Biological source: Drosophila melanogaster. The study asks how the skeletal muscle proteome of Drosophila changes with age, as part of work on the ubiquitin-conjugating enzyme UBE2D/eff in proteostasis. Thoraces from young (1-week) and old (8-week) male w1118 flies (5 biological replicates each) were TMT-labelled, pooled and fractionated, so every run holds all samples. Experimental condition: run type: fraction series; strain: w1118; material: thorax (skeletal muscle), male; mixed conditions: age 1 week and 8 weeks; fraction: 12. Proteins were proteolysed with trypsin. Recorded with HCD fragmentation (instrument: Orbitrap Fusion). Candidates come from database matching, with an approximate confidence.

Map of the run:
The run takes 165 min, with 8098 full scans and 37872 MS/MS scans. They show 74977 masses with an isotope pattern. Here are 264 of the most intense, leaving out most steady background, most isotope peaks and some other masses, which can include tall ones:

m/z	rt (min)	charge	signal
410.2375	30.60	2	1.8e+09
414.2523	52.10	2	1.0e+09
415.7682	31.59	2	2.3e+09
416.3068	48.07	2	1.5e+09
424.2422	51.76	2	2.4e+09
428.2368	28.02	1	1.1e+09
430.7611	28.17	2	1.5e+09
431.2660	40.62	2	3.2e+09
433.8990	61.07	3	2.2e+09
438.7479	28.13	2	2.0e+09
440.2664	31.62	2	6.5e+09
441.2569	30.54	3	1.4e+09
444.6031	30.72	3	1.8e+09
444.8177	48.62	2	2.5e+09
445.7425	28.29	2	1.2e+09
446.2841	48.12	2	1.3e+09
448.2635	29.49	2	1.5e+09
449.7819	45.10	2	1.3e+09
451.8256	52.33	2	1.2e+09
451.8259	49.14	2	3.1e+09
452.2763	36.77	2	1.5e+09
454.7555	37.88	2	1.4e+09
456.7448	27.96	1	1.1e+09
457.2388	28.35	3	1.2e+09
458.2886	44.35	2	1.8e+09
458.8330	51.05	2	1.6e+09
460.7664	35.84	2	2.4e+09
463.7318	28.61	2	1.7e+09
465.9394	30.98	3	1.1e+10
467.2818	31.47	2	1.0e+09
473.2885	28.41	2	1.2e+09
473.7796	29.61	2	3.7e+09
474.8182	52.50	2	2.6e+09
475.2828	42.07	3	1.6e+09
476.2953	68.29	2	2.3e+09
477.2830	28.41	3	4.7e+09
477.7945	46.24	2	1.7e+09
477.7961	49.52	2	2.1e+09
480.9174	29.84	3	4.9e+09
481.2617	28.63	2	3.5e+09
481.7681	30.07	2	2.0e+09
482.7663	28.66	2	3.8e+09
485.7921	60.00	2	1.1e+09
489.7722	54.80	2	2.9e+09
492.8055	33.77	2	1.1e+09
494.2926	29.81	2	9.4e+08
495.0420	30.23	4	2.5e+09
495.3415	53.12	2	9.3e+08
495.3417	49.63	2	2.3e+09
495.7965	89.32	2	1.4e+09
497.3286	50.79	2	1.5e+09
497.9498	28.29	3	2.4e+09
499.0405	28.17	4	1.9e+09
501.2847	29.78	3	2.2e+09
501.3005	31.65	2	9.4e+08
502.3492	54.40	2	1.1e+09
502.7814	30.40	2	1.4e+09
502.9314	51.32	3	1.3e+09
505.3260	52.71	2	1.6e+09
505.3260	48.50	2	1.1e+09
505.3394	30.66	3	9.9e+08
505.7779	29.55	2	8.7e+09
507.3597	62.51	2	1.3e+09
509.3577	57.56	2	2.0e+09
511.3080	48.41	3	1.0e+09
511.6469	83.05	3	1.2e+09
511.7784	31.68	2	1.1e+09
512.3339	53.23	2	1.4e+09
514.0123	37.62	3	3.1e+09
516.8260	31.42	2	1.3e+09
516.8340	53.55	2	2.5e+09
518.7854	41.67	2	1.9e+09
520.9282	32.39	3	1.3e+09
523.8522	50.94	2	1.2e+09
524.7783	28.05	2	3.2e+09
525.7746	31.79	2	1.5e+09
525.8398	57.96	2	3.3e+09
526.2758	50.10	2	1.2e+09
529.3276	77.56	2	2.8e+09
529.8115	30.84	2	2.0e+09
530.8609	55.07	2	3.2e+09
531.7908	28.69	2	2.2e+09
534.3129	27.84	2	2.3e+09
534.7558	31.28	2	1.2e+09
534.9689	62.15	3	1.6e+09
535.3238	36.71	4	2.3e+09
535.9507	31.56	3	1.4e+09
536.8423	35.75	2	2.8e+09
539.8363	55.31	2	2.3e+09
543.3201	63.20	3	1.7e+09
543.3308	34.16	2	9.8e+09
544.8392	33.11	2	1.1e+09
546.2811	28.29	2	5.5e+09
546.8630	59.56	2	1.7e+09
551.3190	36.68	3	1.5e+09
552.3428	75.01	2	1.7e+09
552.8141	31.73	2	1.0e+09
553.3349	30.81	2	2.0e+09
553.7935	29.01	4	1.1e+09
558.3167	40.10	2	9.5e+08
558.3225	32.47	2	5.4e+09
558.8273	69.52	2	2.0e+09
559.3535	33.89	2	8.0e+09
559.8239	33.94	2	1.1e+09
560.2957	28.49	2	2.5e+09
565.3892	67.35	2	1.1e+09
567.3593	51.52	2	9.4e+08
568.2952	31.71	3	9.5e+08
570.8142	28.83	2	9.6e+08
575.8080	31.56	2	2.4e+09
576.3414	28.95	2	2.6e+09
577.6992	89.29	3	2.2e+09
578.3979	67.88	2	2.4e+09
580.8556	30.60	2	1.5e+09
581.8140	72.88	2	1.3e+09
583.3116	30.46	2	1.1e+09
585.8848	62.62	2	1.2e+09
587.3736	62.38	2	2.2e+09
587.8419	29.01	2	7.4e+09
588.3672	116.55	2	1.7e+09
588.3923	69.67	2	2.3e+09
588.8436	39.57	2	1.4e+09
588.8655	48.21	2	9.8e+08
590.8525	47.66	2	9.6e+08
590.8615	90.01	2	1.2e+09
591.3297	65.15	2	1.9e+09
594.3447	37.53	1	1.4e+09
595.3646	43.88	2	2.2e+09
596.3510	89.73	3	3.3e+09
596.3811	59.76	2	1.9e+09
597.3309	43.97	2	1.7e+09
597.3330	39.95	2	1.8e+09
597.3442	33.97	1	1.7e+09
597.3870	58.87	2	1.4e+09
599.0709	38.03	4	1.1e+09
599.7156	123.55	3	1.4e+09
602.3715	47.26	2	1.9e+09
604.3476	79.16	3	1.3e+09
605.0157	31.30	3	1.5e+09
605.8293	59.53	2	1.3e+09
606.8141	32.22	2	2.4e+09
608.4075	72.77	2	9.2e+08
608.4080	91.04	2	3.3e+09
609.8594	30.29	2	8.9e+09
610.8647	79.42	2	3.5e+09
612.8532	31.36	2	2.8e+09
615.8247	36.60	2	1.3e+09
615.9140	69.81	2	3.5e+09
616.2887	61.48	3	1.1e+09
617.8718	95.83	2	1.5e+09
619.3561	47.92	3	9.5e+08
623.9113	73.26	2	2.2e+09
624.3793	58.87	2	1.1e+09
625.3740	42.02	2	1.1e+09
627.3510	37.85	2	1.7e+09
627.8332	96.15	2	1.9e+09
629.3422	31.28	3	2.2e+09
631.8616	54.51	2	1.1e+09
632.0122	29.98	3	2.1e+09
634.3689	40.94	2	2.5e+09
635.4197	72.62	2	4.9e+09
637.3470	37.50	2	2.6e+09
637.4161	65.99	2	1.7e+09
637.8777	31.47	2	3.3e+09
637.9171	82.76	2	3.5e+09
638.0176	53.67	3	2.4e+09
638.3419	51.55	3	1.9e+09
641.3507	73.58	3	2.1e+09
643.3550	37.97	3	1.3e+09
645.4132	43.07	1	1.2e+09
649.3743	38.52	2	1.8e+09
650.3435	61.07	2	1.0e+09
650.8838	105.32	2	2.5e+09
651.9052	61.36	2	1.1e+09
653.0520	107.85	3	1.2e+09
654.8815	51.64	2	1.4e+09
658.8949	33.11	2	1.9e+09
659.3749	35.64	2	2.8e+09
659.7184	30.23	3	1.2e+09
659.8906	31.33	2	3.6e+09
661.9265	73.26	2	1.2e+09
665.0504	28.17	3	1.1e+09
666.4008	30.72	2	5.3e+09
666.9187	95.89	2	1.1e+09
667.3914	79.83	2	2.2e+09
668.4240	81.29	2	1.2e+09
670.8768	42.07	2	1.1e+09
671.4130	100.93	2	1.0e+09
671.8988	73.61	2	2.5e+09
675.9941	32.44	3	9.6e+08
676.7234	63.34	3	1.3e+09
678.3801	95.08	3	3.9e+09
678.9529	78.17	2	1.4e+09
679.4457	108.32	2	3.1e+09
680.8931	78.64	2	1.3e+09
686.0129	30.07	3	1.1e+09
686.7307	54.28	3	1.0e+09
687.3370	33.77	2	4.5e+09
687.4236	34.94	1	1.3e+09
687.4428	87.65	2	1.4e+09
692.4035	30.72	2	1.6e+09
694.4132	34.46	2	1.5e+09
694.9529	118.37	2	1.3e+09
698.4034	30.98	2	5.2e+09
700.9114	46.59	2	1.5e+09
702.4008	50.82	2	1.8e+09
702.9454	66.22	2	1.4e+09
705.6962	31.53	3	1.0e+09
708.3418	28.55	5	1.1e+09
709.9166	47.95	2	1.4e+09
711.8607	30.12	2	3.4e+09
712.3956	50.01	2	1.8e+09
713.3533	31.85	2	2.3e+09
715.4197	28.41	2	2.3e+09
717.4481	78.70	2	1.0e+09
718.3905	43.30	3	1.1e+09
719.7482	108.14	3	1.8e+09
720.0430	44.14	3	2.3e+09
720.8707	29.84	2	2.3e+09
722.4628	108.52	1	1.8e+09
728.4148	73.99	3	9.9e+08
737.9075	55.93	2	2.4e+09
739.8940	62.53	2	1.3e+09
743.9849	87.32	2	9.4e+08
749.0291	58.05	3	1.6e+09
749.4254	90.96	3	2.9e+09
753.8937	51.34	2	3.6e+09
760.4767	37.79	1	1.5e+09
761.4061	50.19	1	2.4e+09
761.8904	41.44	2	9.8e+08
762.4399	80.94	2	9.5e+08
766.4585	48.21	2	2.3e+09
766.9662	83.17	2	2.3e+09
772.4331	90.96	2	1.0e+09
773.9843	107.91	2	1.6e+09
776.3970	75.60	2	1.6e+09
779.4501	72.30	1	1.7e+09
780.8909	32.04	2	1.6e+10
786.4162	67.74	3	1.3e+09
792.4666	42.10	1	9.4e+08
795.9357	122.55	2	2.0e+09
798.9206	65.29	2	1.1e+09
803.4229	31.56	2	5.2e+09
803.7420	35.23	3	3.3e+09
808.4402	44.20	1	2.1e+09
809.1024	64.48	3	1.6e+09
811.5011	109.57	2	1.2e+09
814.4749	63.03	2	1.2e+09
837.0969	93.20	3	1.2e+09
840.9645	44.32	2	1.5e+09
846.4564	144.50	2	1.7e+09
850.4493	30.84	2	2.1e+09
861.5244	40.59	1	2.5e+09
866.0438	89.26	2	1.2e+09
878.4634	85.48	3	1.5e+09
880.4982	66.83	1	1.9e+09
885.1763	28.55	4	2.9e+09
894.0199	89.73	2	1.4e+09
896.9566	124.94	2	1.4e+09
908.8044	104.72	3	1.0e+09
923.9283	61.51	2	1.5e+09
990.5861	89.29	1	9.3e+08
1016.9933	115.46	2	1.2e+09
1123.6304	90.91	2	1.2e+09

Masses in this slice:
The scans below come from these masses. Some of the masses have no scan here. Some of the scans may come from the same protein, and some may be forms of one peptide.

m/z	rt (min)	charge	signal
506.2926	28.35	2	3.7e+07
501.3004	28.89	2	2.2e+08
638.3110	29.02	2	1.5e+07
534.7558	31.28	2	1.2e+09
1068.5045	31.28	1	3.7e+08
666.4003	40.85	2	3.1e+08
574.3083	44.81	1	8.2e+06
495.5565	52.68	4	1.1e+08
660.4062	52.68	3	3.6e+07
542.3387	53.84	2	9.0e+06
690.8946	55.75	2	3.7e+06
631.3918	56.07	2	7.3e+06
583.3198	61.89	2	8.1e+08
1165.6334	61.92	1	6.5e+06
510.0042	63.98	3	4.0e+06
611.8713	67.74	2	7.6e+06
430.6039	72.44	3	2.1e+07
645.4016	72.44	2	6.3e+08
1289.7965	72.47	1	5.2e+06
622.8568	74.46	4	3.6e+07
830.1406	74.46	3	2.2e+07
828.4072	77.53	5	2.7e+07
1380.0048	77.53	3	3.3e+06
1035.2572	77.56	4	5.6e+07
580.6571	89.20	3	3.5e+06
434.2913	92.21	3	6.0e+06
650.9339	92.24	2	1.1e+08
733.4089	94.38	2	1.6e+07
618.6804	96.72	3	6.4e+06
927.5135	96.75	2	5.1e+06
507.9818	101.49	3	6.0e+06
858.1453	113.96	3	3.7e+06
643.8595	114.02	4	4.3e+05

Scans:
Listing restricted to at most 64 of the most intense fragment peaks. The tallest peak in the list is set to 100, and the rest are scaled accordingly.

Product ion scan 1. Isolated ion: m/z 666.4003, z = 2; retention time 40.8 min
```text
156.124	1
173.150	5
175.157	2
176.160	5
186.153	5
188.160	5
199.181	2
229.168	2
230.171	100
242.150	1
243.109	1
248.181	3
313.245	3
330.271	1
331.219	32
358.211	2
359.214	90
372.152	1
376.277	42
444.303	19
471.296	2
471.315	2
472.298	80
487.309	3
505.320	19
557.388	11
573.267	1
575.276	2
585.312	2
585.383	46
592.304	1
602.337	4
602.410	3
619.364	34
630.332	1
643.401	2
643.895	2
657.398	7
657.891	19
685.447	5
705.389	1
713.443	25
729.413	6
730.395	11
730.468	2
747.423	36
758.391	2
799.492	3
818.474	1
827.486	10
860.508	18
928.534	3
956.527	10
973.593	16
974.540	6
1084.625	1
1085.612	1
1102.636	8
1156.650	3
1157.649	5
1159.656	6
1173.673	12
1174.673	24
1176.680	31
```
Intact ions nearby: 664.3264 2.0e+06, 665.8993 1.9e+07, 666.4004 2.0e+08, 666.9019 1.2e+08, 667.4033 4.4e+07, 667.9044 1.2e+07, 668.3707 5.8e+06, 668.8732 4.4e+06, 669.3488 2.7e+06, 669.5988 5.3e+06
Suggested sequence: (tmt)-ELIQNEK(tmt), secure
Labelled peaks:
mz,ion
230.171,whole tag
242.150,int. IQ
243.109,int. QN
331.219,a1
359.214,b1
372.152,int. QNE
376.277,y1
444.303,a2
472.298,b2
487.309,y2-H2O
505.320,y2
557.388,a3
585.383,b3
602.337,y3-NH3
619.364,y3
657.398,p-H2O++
657.891,p-NH3++
685.447,a4
713.443,b4
729.413,y4-H2O
730.395,y4-NH3
747.423,y4
799.492,a5
827.486,b5
860.508,y5
928.534,a6
956.527,b6
973.593,y6

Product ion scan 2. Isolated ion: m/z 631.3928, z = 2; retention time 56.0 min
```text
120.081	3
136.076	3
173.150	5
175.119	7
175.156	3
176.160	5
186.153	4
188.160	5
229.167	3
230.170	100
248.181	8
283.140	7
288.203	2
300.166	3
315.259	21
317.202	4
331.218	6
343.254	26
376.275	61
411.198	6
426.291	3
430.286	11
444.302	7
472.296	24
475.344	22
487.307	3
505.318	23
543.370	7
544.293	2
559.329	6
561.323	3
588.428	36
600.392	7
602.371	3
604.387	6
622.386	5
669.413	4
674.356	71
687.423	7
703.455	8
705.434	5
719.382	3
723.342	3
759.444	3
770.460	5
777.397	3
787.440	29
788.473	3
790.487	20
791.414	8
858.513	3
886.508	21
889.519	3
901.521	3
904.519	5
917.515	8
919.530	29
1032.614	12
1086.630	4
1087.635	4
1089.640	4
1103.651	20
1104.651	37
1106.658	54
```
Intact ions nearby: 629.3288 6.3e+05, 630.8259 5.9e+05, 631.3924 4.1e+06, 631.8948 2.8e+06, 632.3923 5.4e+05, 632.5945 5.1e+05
Suggested sequence: (tmt)-IESDIVK(tmt), secure
Labelled peaks:
mz,ion
230.170,whole tag
315.259,a1
343.254,b1
376.275,y1
444.302,a2
472.296,b2
475.344,y2
559.329,b3
588.428,y3
622.386,p-H2O++
674.356,b4
703.455,y4
759.444,a5
787.440,b5
790.487,y5
858.513,a6
886.508,b6
901.521,y6-H2O
919.530,y6

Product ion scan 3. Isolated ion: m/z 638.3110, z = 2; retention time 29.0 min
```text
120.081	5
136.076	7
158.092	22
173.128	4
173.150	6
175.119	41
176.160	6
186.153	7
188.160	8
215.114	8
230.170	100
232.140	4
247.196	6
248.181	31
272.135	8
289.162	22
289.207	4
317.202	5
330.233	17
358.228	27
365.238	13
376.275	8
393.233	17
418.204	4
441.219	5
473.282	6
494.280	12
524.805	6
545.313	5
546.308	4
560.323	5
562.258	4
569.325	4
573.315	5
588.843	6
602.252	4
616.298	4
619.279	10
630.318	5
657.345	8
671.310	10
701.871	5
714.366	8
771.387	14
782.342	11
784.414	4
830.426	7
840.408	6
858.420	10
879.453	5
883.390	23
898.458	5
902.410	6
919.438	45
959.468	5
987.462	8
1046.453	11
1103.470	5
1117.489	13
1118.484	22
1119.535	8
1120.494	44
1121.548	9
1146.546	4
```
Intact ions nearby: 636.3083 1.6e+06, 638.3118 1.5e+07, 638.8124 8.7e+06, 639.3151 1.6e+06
Suggested sequence: (tmt)-YTYGGSEGGR, secure
Labelled peaks:
mz,ion
136.076,imm. Y
158.092,y1-NH3
175.119,y1
215.114,y2-NH3
230.170,whole tag
232.140,y2
272.135,y3-NH3
289.162,y3
365.238,a1
393.233,b1
418.204,y4
494.280,b2
562.258,y6
602.252,y7-NH3
619.279,y7
657.345,b3
714.366,b4
771.387,b5
782.342,y8
830.426,a6
840.408,b6-H2O
858.420,b6
883.390,y9
959.468,a7
987.462,b7

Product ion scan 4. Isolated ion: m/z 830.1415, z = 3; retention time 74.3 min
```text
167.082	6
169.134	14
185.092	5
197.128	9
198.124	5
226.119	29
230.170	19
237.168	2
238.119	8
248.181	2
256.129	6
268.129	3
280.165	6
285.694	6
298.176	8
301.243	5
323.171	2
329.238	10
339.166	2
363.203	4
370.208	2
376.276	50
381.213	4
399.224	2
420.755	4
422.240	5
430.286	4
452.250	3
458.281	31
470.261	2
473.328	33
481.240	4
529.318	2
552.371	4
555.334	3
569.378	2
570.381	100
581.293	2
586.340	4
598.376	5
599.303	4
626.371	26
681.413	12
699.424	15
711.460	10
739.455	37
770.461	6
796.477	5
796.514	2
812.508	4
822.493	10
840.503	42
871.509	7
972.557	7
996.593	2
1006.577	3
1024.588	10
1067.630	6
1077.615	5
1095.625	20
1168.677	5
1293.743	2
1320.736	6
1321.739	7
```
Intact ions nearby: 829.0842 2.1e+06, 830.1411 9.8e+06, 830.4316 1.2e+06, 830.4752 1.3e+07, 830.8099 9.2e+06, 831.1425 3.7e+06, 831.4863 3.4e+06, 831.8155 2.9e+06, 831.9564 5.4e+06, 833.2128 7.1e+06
Suggested sequence: (tmt)-VEPAITPSAPQPVTTAEPPK(tmt), secure
Labelled peaks:
mz,ion
167.082,int. PS-H2O
169.134,int. PV-CO
185.092,int. PS
197.128,int. PV
198.124,int. PQ-CO
226.119,int. PQ
230.170,whole tag
237.168,y2++
238.119,int. PSA-H2O
256.129,int. PSA
280.165,int. PVT-H2O
285.694,y3++
298.176,int. PVT
301.243,a1
323.171,int. PQP
329.238,b1
376.276,y1
399.224,int. ITPS
422.240,int. PQPV
430.286,a2
458.281,b2
470.261,int. PVTTA
473.328,y2
481.240,int. PSAPQ
552.371,y3-H2O
555.334,b3
570.381,y3
598.376,a4
599.303,int. PVTTAE
626.371,b4
681.413,y4-H2O
699.424,y4
711.460,a5
739.455,b5
770.461,y5
812.508,a6
822.493,b6-H2O
840.503,b6
871.509,y6
972.557,y7
996.593,a8
1006.577,b8-H2O
1024.588,b8
1067.630,a9
1077.615,b9-H2O
1095.625,b9
1168.677,y9
1320.736,b11
1321.739,b11 M+1

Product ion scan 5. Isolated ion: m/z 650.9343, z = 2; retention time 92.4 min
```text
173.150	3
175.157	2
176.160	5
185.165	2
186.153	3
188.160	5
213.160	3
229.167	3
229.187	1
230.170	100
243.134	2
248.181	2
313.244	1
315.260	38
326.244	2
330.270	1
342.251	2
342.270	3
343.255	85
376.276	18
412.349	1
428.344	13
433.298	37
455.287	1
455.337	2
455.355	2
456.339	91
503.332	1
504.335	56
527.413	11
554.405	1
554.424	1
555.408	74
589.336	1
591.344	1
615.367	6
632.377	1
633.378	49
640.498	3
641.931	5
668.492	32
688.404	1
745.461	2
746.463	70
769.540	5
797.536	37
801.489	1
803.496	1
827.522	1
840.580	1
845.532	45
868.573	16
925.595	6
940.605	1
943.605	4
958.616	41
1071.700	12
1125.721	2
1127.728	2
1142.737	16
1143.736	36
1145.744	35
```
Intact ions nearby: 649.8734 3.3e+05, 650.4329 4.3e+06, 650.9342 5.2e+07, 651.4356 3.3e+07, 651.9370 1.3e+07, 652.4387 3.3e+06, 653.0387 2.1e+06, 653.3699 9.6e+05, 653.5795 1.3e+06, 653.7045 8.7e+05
Suggested sequence: (tmt)-LLVLEAGK(tmt), secure
Labelled peaks:
mz,ion
185.165,int. LV-CO
213.160,int. LV
230.170,whole tag
243.134,int. LE
315.260,a1
326.244,int. LVL
343.255,b1
376.276,y1
428.344,a2
433.298,y2
455.287,int. LVLE
456.339,b2
504.335,y3
527.413,a3
555.408,b3
615.367,y4-H2O
633.378,y4
640.498,a4
641.931,p-H2O++
668.492,b4
746.463,y5
769.540,a5
797.536,b5
827.522,y6-H2O
840.580,a6
845.532,y6
868.573,b6
925.595,b7
940.605,y7-H2O
958.616,y7

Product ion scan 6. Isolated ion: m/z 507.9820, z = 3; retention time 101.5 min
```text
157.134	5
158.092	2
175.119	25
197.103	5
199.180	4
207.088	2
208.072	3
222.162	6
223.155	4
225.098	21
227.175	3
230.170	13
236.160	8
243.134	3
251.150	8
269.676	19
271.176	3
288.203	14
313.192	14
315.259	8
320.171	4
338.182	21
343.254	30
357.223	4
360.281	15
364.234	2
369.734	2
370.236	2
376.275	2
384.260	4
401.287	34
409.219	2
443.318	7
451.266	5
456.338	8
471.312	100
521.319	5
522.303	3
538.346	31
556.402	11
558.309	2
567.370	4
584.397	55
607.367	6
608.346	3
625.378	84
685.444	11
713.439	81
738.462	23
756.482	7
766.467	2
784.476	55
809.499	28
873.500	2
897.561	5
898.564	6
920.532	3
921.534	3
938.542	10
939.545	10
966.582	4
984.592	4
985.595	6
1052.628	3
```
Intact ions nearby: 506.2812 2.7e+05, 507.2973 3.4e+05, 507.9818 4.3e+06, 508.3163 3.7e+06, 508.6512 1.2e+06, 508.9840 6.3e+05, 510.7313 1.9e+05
Suggested sequence: (tmt)-LQLEAISHLIR, secure
Labelled peaks:
mz,ion
158.092,y1-NH3
175.119,y1
197.103,int. SH-CO
199.180,int. LI-CO
207.088,int. SH-H2O
223.155,int. HL-CO
225.098,int. SH
227.175,int. LI
230.170,whole tag
243.134,int. LE
251.150,int. HL
269.676,y4++
271.176,y2-NH3
288.203,y2
313.192,y5++
315.259,a1
320.171,int. ISH-H2O
338.182,int. ISH
343.254,b1
364.234,int. HLI
369.734,y6++
384.260,y3-NH3
401.287,y3
409.219,int. AISH
443.318,a2
451.266,int. ISHL
471.312,b2
521.319,y4-NH3
538.346,y4
556.402,a3
567.370,b3-NH3
584.397,b3
607.367,y5-H2O
608.346,y5-NH3
625.378,y5
685.444,a4
713.439,b4
738.462,y6
756.482,a5
766.467,b5-H2O
784.476,b5
809.499,y7
897.561,b6
920.532,y8-H2O
921.534,y8-H2O M+1
938.542,y8
939.545,y8 M+1
966.582,b7-H2O
984.592,b7

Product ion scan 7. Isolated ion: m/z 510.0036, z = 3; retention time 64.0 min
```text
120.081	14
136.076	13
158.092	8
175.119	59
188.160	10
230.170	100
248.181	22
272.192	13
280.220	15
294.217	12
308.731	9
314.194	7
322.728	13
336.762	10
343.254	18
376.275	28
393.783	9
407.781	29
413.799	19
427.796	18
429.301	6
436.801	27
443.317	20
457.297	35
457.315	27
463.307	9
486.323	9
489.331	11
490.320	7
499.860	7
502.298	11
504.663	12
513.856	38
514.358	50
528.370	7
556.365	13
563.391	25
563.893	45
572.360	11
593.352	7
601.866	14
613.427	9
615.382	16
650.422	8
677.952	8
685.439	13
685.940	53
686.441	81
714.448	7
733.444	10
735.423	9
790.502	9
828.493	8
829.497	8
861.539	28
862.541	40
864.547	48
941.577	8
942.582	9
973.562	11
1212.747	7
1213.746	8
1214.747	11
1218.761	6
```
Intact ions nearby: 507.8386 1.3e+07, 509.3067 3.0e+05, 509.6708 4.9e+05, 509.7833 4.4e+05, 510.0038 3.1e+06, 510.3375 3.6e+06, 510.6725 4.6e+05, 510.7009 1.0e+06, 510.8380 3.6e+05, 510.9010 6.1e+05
Suggested sequence: (tmt)-K(tmt)LNVLVVER, secure
Labelled peaks:
mz,ion
158.092,y1-NH3
175.119,y1
230.170,whole tag
294.217,b1++
407.781,b3++
457.315,b4++
502.298,y4
513.856,b5++
563.391,b6++
615.382,y5
714.448,y6
828.493,y7
829.497,y7 M+1
941.577,y8
942.582,y8 M+1

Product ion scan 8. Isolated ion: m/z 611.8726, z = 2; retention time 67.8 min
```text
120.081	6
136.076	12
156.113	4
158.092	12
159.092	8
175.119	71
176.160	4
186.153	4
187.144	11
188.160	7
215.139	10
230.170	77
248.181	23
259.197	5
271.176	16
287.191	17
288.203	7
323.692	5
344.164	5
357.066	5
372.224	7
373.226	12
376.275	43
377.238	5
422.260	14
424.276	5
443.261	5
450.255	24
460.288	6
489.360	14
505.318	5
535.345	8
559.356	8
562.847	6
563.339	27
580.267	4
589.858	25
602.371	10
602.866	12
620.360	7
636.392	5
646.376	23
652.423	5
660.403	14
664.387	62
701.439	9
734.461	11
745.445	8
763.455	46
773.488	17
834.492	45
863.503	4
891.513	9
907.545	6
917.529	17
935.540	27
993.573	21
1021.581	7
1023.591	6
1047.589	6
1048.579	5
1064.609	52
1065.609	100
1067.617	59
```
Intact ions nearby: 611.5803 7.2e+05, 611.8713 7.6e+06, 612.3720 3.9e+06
Suggested sequence: (tmt)-GYLTVATLR, secure
Labelled peaks:
mz,ion
136.076,imm. Y
158.092,y1-NH3
175.119,y1
187.144,int. LT-CO
215.139,int. LT
230.170,whole tag
259.197,a1
271.176,y2-NH3
287.191,b1
288.203,y2
372.224,y3-NH3
422.260,a2
443.261,y4-NH3
450.255,b2
460.288,y4
535.345,a3
559.356,y5
563.339,b3
602.866,p-H2O++
636.392,a4
646.376,b4-H2O
660.403,y6
664.387,b4
745.445,b5-H2O
763.455,b5
773.488,y7
834.492,b6
907.545,a7
917.529,b7-H2O
935.540,b7

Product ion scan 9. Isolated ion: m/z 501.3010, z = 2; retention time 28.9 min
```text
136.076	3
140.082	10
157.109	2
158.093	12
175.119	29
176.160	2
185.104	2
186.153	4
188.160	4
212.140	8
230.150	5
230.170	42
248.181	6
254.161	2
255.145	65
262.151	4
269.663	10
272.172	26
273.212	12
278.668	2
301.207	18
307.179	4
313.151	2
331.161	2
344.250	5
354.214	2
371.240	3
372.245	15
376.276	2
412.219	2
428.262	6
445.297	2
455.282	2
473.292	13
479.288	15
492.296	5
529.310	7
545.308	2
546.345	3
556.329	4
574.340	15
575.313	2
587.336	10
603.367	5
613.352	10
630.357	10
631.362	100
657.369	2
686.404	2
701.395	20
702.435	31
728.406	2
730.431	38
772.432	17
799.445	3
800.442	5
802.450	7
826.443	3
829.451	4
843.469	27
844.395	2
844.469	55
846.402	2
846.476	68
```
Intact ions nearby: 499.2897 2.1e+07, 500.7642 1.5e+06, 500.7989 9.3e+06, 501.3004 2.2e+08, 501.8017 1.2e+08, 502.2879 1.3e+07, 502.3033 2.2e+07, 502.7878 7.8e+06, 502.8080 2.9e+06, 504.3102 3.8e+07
Suggested sequence: (tmt)-AATTGVPR, secure
Labelled peaks:
mz,ion
157.109,y1-H2O
158.093,y1-NH3
175.119,y1
230.170,whole tag
254.161,y2-H2O
255.145,y2-NH3
272.172,y2
273.212,a1
301.207,b1
331.161,int. ATTG
344.250,a2
354.214,y3-NH3
371.240,y3
372.245,b2
428.262,y4
445.297,a3
455.282,b3-H2O
473.292,b3
492.296,p-H2O++
529.310,y5
546.345,a4
556.329,b4-H2O
574.340,b4
603.367,a5
613.352,b5-H2O
630.357,y6
631.362,b5
701.395,y7
702.435,a6
730.431,b6

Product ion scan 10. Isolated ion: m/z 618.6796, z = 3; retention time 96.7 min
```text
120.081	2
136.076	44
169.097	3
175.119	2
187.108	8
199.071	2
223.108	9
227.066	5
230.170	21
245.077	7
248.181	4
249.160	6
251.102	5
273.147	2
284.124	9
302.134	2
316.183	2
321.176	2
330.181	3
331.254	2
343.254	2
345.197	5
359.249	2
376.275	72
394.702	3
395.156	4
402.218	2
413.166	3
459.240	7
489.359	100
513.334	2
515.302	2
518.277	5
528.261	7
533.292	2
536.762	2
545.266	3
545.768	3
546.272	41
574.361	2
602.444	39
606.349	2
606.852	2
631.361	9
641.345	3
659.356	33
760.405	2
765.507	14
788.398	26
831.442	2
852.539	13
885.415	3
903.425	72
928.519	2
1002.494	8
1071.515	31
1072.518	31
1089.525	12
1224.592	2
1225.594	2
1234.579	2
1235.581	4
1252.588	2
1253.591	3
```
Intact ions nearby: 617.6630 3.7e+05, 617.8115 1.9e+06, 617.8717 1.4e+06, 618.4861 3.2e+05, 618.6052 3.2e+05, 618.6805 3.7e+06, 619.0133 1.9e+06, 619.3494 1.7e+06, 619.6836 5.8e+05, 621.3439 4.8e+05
Suggested sequence: (tmt)-DNSIEDVSYILK(tmt), secure
Labelled peaks:
mz,ion
136.076,imm. Y
169.097,int. VS-H2O
187.108,int. VS
223.108,int. SY-CO
227.066,int. ED-H2O
230.170,whole tag
245.077,int. ED
251.102,int. SY
284.124,int. DVS-H2O
302.134,int. DVS
345.197,b1
359.249,y1-NH3
376.275,y1
459.240,b2
489.359,y2
518.277,a3
528.261,b3-H2O
546.272,b3
602.444,y3
631.361,a4
641.345,b4-H2O
659.356,b4
760.405,a5
765.507,y4
788.398,b5
852.539,y5
885.415,b6-H2O
903.425,b6
1002.494,b7
1071.515,b8-H2O
1072.518,b8-H2O M+1
1089.525,b8
1224.592,a9
1225.594,a9 M+1
1234.579,b9-H2O
1252.588,b9
1253.591,b9 M+1

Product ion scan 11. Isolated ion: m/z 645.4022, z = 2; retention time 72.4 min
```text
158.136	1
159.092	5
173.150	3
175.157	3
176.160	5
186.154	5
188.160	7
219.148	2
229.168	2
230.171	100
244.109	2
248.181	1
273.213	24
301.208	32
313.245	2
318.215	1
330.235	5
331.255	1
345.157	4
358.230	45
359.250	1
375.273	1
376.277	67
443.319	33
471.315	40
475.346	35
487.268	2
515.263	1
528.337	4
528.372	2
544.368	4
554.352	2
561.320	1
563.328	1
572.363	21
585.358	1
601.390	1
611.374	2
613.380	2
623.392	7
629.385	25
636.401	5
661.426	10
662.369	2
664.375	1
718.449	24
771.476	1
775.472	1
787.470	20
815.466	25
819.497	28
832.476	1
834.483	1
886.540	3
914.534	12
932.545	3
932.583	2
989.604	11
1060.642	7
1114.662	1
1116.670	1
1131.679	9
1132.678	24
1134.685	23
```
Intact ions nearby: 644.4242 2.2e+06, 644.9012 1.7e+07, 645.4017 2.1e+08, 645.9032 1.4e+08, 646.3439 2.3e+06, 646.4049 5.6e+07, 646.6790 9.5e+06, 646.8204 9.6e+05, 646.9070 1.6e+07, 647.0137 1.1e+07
Suggested sequence: (tmt)-AGITGWVK(tmt), secure
Labelled peaks:
mz,ion
159.092,imm. W
230.171,whole tag
244.109,int. GW
273.213,a1
301.208,b1
330.235,a2
345.157,int. TGW
358.230,b2
359.250,y1-NH3
376.277,y1
443.319,a3
471.315,b3
475.346,y2
544.368,a4
554.352,b4-H2O
572.363,b4
601.390,a5
611.374,b5-H2O
629.385,b5
636.401,p-H2O++
661.426,y3
718.449,y4
787.470,a6
815.466,b6
819.497,y5
886.540,a7
914.534,b7
932.583,y6
989.604,y7

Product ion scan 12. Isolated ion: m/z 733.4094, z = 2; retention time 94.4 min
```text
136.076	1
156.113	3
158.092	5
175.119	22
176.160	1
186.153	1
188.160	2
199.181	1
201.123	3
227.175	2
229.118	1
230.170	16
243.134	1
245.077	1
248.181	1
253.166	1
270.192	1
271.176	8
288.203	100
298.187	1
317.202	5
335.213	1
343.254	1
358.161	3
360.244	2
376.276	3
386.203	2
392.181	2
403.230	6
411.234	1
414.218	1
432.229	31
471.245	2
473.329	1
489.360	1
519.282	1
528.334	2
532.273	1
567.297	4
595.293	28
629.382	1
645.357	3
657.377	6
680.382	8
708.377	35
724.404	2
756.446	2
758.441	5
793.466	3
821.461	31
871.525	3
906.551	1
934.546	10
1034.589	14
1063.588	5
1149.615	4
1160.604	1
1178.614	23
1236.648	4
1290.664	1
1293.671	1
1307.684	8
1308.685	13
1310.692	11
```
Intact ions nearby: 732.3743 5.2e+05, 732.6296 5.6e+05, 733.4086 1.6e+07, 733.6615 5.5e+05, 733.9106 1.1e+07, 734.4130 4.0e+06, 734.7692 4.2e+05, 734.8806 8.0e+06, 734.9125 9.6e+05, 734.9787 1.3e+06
Suggested sequence: (tmt)-SDYILLEDLR, secure
Labelled peaks:
mz,ion
136.076,imm. Y
158.092,y1-NH3
175.119,y1
199.181,int. IL-CO
201.123,int. DL-CO
227.175,int. IL
229.118,int. DL
230.170,whole tag
243.134,int. LE
245.077,int. ED
270.192,y2-H2O
271.176,y2-NH3
288.203,y2
317.202,b1
358.161,int. LED
386.203,y3-NH3
392.181,int. DYI
403.230,y3
414.218,b2-H2O
432.229,b2
471.245,int. LLED
532.273,y4
567.297,a3
595.293,b3
645.357,y5
680.382,a4
708.377,b4
724.404,p-H2O++
758.441,y6
793.466,a5
821.461,b5
871.525,y7
906.551,a6
934.546,b6
1034.589,y8
1063.588,b7
1149.615,y9
1160.604,b8-H2O
1178.614,b8

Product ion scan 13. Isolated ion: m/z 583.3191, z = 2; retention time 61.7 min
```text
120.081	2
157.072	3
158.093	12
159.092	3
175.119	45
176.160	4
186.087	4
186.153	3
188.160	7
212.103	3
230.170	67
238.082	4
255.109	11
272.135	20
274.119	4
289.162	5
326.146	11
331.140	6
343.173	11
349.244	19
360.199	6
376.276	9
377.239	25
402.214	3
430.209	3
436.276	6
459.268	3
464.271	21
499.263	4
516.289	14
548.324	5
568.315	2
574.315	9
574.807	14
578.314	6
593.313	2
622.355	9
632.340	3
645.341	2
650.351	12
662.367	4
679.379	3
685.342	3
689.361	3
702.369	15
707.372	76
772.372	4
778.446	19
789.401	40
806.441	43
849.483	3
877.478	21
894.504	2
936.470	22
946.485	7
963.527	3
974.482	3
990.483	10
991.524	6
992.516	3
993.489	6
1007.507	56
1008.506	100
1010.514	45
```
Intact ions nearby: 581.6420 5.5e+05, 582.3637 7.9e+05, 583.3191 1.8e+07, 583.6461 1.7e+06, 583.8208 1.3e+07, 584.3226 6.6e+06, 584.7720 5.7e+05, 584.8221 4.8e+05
Suggested sequence: (tmt)-FSWGVANR, secure
Labelled peaks:
mz,ion
120.081,imm. F
158.093,y1-NH3
159.092,imm. W
175.119,y1
186.087,int. AN
230.170,whole tag
272.135,y2-NH3
274.119,int. SW
289.162,y2
331.140,int. SWG
343.173,y3-NH3
349.244,a1
360.199,y3
377.239,b1
430.209,int. SWGV
436.276,a2
459.268,y4
464.271,b2
499.263,y5-NH3
516.289,y5
574.315,p-H2O++
574.807,p-NH3++
622.355,a3
632.340,b3-H2O
650.351,b3
679.379,a4
685.342,y6-NH3
689.361,b4-H2O
702.369,y6
707.372,b4
772.372,y7-NH3
778.446,a5
789.401,y7
806.441,b5
849.483,a6
877.478,b6
963.527,a7
991.524,b7

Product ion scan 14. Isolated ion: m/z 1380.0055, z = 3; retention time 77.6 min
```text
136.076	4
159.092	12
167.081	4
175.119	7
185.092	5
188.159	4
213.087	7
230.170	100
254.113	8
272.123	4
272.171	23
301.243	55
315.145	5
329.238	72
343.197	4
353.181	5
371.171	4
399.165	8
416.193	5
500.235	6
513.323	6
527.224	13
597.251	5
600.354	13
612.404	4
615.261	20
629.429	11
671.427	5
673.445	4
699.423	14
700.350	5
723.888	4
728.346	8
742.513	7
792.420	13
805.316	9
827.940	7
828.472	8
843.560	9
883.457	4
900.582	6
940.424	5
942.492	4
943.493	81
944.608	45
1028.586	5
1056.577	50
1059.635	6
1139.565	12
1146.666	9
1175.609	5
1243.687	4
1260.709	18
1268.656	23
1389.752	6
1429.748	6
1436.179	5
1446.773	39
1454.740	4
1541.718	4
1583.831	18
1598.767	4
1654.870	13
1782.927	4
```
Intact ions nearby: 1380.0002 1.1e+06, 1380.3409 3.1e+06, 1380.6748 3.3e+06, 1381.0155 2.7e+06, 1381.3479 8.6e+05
Suggested sequence: (tmt)-VPSSVEDLPDWQYDGSSTYQAHGENSDTTLK(tmt)PR, secure
Labelled peaks:
mz,ion
136.076,imm. Y
159.092,imm. W
167.081,int. PS-H2O
175.119,y1
185.092,int. PS
213.087,int. PD
230.170,whole tag
254.113,int. PSS-H2O
272.123,int. PSS
272.171,y2
301.243,a1
315.145,int. WQ
329.238,b1
399.165,int. PDW
500.235,int. PSSVE
513.323,b3
527.224,int. PDWQ
600.354,b4
612.404,y3-NH3
615.261,int. PSSVED
629.429,y3
671.427,a5
673.445,int. TTLK(tmt)
699.423,b5
723.888,y11++
742.513,y4
792.420,y12++
805.316,int. PDWQYD
827.940,y13++
828.472,b6
843.560,y5
883.457,y14-NH3++
943.493,b7
944.608,y6
1028.586,a8
1056.577,b8
1059.635,y7
1139.565,y19++
1146.666,y8
1243.687,y9-NH3
1260.709,y9
1268.656,b10
1389.752,y10
1429.748,y11-NH3
1446.773,y11
1454.740,b11
1541.718,y25++
1583.831,y12
1654.870,y13
1782.927,y14

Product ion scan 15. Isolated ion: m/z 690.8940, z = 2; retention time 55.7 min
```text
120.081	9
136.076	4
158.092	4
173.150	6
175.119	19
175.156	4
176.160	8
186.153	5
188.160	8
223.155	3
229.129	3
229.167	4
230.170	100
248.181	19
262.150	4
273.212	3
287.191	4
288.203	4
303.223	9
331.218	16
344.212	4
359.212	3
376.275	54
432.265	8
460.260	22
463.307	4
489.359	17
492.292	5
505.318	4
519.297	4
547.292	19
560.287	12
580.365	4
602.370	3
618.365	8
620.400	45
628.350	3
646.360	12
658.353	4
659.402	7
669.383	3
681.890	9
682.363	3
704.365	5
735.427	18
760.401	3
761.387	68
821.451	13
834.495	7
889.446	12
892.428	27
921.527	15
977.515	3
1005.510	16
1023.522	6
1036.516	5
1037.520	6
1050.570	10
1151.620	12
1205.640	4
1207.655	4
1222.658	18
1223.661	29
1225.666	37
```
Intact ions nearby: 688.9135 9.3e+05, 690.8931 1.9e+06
Suggested sequence: (tmt)-TESVDMLK(tmt), secure
Labelled peaks:
mz,ion
230.170,whole tag
303.223,a1
331.218,b1
359.212,y4-H2O++
376.275,y1
432.265,a2
460.260,b2
489.359,y2
519.297,a3
547.292,b3
618.365,a4
620.400,y3
628.350,b4-H2O
646.360,b4
681.890,p-H2O++
735.427,y4
761.387,b5
834.495,y5
892.428,b6
921.527,y6
977.515,a7
1005.510,b7
1050.570,y7
Likely interfering peptide: (tmt)-NTDISEFVAR [z=2] - y1 175.119, y4 492.292, b3 560.287, b5 760.401, y7 821.451, b6 889.446, b7 1036.516, y9 1037.520

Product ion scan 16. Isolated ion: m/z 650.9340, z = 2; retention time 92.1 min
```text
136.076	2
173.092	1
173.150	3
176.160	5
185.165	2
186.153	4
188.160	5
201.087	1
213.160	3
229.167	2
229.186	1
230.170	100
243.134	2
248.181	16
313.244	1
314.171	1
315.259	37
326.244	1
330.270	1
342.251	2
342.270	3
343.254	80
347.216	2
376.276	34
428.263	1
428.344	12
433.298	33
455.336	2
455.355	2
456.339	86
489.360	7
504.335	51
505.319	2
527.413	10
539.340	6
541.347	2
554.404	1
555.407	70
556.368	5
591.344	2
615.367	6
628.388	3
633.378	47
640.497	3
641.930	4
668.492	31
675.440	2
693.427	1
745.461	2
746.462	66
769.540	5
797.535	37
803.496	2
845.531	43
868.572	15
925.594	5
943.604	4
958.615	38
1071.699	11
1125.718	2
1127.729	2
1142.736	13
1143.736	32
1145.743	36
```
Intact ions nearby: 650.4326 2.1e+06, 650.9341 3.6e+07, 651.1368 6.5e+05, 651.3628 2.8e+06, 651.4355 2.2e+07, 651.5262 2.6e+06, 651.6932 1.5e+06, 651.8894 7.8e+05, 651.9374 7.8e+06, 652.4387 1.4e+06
The same precursor as scan 5 and at about the same time. Recurring here: that scan's b7, y1, y2, y3, y4, y5, y6 and y7.
Suggested sequence: (tmt)-LLVLEAGK(tmt), secure
Labelled peaks:
mz,ion
173.092,int. EA-CO
185.165,int. LV-CO
201.087,int. EA
213.160,int. LV
230.170,whole tag
243.134,int. LE
314.171,int. LEA
315.259,a1
326.244,int. LVL
343.254,b1
376.276,y1
428.344,a2
433.298,y2
456.339,b2
504.335,y3
527.413,a3
555.407,b3
615.367,y4-H2O
633.378,y4
640.497,a4
641.930,p-H2O++
668.492,b4
746.462,y5
769.540,a5
797.535,b5
845.531,y6
868.572,b6
925.594,b7
958.615,y7

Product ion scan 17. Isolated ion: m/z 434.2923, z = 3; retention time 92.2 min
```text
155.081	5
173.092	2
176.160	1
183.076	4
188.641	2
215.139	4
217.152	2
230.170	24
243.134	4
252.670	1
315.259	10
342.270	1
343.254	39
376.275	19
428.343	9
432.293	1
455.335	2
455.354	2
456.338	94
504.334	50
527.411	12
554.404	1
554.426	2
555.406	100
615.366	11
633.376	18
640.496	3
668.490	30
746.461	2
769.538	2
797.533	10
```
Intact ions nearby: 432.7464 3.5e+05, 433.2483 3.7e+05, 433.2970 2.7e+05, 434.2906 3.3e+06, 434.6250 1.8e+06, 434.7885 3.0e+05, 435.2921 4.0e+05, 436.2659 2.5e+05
The same neutral mass as scan 5, at another charge and at about the same time. The peaks in common include scan 5's b2, b3, b4, b5, y1, y3, y4 and y5.
Suggested sequence: (tmt)-LLVLEAGK(tmt), secure
Labelled peaks:
mz,ion
188.641,y1++
215.139,int. LE-CO
217.152,y2++
230.170,whole tag
243.134,int. LE
252.670,y3++
315.259,a1
343.254,b1
376.275,y1
428.343,a2
456.338,b2
504.334,y3
527.411,a3
555.406,b3
615.366,y4-H2O
633.376,y4
640.496,a4
668.490,b4
746.461,y5
769.538,a5
797.533,b5

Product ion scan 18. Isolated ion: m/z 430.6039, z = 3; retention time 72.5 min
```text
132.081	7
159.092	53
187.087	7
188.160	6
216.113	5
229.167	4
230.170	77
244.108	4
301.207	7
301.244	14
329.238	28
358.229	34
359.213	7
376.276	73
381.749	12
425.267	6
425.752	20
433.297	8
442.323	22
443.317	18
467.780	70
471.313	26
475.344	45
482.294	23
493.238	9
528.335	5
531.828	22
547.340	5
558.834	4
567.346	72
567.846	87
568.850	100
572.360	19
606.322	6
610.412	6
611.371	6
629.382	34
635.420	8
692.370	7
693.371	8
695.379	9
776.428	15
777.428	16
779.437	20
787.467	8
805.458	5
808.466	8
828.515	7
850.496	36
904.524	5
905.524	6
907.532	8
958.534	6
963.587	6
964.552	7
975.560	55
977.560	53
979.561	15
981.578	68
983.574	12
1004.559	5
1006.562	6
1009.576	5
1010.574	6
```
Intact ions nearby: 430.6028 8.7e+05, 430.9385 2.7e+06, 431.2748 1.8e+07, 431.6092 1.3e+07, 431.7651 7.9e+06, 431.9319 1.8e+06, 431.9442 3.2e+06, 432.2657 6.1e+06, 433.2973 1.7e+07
Same neutral mass as scan 11, at another charge and at about the same time. Shared peaks include scan 11's b1, b2, b3, b4, b5, y1 and y2.
Suggested sequence: (tmt)-AGITGWVK(tmt), secure
Labelled peaks:
mz,ion
159.092,imm. W
230.170,whole tag
301.207,b1
358.229,b2
376.276,y1
443.317,a3
471.313,b3
475.344,y2
572.360,b4
611.371,b5-H2O
629.382,b5

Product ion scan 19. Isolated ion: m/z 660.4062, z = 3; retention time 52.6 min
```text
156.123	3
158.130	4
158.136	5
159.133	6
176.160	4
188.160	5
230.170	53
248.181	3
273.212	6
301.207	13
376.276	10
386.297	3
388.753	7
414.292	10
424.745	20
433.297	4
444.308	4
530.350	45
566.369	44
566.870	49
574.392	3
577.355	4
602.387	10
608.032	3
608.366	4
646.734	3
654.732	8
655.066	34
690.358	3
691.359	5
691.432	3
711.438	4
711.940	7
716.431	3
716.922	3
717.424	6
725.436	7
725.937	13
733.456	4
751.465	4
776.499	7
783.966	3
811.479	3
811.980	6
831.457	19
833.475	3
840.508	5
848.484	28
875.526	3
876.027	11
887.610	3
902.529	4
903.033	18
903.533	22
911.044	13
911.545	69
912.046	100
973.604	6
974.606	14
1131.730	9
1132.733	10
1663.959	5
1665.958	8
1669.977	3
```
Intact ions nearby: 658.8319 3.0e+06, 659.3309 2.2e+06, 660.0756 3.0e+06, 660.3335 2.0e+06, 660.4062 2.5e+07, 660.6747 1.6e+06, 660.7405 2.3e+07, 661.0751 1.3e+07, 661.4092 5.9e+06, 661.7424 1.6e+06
Suggested sequence: (tmt)-AIYRDPFK(tmt)PGK(tmt), secure
Labelled peaks:
mz,ion
230.170,whole tag
273.212,a1
301.207,b1
376.276,y1
386.297,a2
414.292,b2
424.745,b5++
433.297,y2
444.308,y4++
530.350,y3
566.369,y6++
566.870,y6++ M+1
577.355,b3
602.387,int. PFK(tmt)
654.732,p-NH3+++
716.431,b4-NH3
716.922,b8-NH3++
725.436,b8++
733.456,b4
831.457,b5-NH3
848.484,b5
887.610,y4
1131.730,y6
1132.733,y6 M+1

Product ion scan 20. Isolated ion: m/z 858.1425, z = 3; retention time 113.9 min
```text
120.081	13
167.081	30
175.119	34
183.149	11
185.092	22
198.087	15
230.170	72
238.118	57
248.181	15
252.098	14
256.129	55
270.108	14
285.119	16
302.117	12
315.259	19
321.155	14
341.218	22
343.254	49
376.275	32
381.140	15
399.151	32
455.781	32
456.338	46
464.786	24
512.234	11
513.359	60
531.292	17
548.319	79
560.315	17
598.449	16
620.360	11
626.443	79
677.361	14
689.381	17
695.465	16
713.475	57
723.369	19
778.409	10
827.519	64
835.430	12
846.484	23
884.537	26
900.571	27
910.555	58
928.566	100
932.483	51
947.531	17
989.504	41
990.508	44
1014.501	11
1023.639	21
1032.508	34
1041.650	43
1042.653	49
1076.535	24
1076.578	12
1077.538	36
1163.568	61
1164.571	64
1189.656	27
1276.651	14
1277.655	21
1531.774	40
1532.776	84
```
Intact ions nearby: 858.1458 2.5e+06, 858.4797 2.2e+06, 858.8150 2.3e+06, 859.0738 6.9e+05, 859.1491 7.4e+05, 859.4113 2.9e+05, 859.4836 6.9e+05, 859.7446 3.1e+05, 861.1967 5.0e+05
Suggested sequence: (tmt)-LIGLSNTIPSAISSGPGTEPIYR, secure
Labelled peaks:
mz,ion
167.081,int. PS-H2O
175.119,y1
185.092,int. PS
230.170,whole tag
238.118,int. PSA-H2O
256.129,int. PSA
315.259,a1
321.155,y2-NH3
343.254,b1
456.338,b2
513.359,b3
531.292,y4-NH3
548.319,y4
598.449,a4
626.443,b4
677.361,y5
695.465,b5-H2O
713.475,b5
778.409,y6
827.519,b6
835.430,y7
900.571,a7
910.555,b7-H2O
928.566,b7
932.483,y8
989.504,y9
990.508,y9 M+1
1023.639,b8-H2O
1041.650,b8
1042.653,b8 M+1
1076.535,y10
1163.568,y11
1164.571,y11 M+1
1276.651,y12
1531.774,y15

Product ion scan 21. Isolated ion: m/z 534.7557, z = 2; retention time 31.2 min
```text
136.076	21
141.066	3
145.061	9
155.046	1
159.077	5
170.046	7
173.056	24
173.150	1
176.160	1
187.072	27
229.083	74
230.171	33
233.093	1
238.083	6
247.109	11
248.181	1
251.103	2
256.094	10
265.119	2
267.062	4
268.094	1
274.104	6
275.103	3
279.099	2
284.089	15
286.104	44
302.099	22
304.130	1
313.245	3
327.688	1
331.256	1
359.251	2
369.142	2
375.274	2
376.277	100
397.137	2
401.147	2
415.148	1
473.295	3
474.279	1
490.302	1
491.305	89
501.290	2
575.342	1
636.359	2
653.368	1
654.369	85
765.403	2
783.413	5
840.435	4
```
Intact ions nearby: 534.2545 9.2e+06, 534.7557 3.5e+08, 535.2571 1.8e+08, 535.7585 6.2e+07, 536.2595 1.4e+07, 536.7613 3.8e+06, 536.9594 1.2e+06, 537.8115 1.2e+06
Suggested sequence: (ac)-ADGEYDK(tmt), secure
Labelled peaks:
mz,ion
136.076,imm. Y
145.061,int. DG-CO
159.077,int. GE-CO
173.056,int. DG
187.072,int. GE
229.083,b2
230.171,whole tag
251.103,int. YD-CO
268.094,b3-H2O
279.099,int. YD
284.089,int. DGE-H2O
286.104,b3
302.099,int. DGE
359.251,y1-NH3
376.277,y1
397.137,b4-H2O
415.148,b4
473.295,y2-H2O
474.279,y2-NH3
491.305,y2
636.359,y3-H2O
654.369,y3
765.403,y4-H2O
783.413,y4
840.435,y5

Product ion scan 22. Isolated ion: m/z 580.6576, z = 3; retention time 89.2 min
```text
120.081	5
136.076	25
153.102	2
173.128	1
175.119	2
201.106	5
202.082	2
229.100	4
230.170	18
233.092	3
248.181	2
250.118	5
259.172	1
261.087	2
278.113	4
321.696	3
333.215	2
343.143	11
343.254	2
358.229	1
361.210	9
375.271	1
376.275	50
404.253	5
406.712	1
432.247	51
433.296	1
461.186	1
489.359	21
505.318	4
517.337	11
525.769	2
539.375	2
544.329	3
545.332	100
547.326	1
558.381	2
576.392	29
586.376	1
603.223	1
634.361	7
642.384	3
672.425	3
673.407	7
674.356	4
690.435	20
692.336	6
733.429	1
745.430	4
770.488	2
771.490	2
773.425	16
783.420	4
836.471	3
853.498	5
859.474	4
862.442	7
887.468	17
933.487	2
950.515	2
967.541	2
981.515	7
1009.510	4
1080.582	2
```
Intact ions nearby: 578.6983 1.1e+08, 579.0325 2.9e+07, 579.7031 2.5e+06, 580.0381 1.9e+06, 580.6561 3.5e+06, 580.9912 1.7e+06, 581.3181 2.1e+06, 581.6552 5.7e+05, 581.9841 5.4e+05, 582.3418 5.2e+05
Suggested sequence: (tmt)-MAIPMNYNSLK(tmt), secure
Labelled peaks:
mz,ion
136.076,imm. Y
201.106,int. PM-CO
202.082,int. NS
229.100,int. PM
230.170,whole tag
250.118,int. NY-CO
278.113,int. NY
333.215,a1
343.143,int. PMN
361.210,b1
376.275,y1
404.253,a2
432.247,b2
489.359,y2
517.337,a3
545.332,b3
558.381,y3-H2O
576.392,y3
642.384,b4
672.425,y4-H2O
673.407,y4-NH3
690.435,y4
745.430,a5
773.425,b5
836.471,y5-NH3
853.498,y5
859.474,a6
887.468,b6
950.515,y6-NH3
967.541,y6

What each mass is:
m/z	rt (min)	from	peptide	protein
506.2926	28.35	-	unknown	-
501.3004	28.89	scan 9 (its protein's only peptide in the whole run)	(tmt)-AATTGVPR	Fitm2 (rests on one peptide)
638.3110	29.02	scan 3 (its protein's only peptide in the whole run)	(tmt)-YTYGGSEGGR	Hml (rests on one peptide)
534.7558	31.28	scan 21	(ac)-ADGEYDK(tmt)	TpnC4
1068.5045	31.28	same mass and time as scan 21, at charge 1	(ac)-ADGEYDK(tmt)	TpnC4
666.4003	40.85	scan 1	(tmt)-ELIQNEK(tmt)	HL01515p (Q9VM11)
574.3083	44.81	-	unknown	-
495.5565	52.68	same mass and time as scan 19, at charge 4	(tmt)-AIYRDPFK(tmt)PGK(tmt)	Gs1
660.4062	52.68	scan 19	(tmt)-AIYRDPFK(tmt)PGK(tmt)	Gs1
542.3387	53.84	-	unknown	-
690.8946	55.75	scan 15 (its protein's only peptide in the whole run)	(tmt)-TESVDMLK(tmt)	Tmx3 (rests on one peptide)
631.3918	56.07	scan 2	(tmt)-IESDIVK(tmt)	RhoGAP102A
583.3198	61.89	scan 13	(tmt)-FSWGVANR	Gs1
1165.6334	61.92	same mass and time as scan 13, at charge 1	(tmt)-FSWGVANR	Gs1
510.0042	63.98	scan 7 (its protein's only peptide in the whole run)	(tmt)-K(tmt)LNVLVVER	FAD-dependent oxidoreductase domain-containing protein 1 (A8WHM4) (rests on one peptide)
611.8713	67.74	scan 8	(tmt)-GYLTVATLR	TpnC4
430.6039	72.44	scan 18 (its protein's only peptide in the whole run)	(tmt)-AGITGWVK(tmt)	acylphosphatase (Q9VMR9) (rests on one peptide)
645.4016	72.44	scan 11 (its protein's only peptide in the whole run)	(tmt)-AGITGWVK(tmt)	acylphosphatase (Q9VMR9) (rests on one peptide)
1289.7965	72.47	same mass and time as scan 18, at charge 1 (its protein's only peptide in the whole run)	(tmt)-AGITGWVK(tmt)	acylphosphatase (Q9VMR9) (rests on one peptide)
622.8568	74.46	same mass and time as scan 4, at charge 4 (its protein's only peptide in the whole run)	(tmt)-VEPAITPSAPQPVTTAEPPK(tmt)	uncNacbeta (rests on one peptide)
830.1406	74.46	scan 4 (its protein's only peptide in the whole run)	(tmt)-VEPAITPSAPQPVTTAEPPK(tmt)	uncNacbeta (rests on one peptide)
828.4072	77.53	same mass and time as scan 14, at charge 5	(tmt)-VPSSVEDLPDWQYDGSSTYQAHGENSDTTLK(tmt)PR	Gs1
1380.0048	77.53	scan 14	(tmt)-VPSSVEDLPDWQYDGSSTYQAHGENSDTTLK(tmt)PR	Gs1
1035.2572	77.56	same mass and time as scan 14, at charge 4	(tmt)-VPSSVEDLPDWQYDGSSTYQAHGENSDTTLK(tmt)PR	Gs1
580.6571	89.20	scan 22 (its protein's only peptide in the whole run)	(tmt)-MAIPMNYNSLK(tmt)	Uncharacterized protein, isoform T (B7YZL3) (rests on one peptide)
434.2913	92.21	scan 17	(tmt)-LLVLEAGK(tmt)	HL01515p (Q9VM11)
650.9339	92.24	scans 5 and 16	(tmt)-LLVLEAGK(tmt)	HL01515p (Q9VM11)
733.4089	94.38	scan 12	(tmt)-SDYILLEDLR	CHKov2
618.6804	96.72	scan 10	(tmt)-DNSIEDVSYILK(tmt)	CHKov2
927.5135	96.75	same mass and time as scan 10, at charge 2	(tmt)-DNSIEDVSYILK(tmt)	CHKov2
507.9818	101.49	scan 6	(tmt)-LQLEAISHLIR	RhoGAP102A
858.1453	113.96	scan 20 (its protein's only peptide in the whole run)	(tmt)-LIGLSNTIPSAISSGPGTEPIYR	Not1 (rests on one peptide)
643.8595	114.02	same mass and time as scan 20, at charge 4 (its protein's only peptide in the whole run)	(tmt)-LIGLSNTIPSAISSGPGTEPIYR	Not1 (rests on one peptide)

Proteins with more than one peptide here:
- Scans 1, 5, 16 and 17: 2 peptides of HL01515p (Dmel\CG5973, Q9VM11). These scans cover residues 59-65 and 138-145 of its 311 residues.
- Scans 2 and 6: 2 peptides of Rho GTPase activating protein at 102A, isoform D (RhoGAP102A, H9XVN1). These scans cover residues 707-713 and 964-974 of its 1256 residues.
- Scans 8 and 21: 2 peptides of RH03361p (TpnC4, Q8SZM6). These scans cover residues 2-8 and 104-112 of its 153 residues.
- Scans 10 and 12: 2 peptides of CHK domain ov2 (CHKov2, Q9VBS0). These scans cover residues 59-70 and 128-137 of its 409 residues.
- Scans 13, 14 and 19: 3 peptides of Glutamine synthetase 1, mitochondrial (Gs1, P20477). These scans cover residues 86-129 and 348-355 of its 399 residues.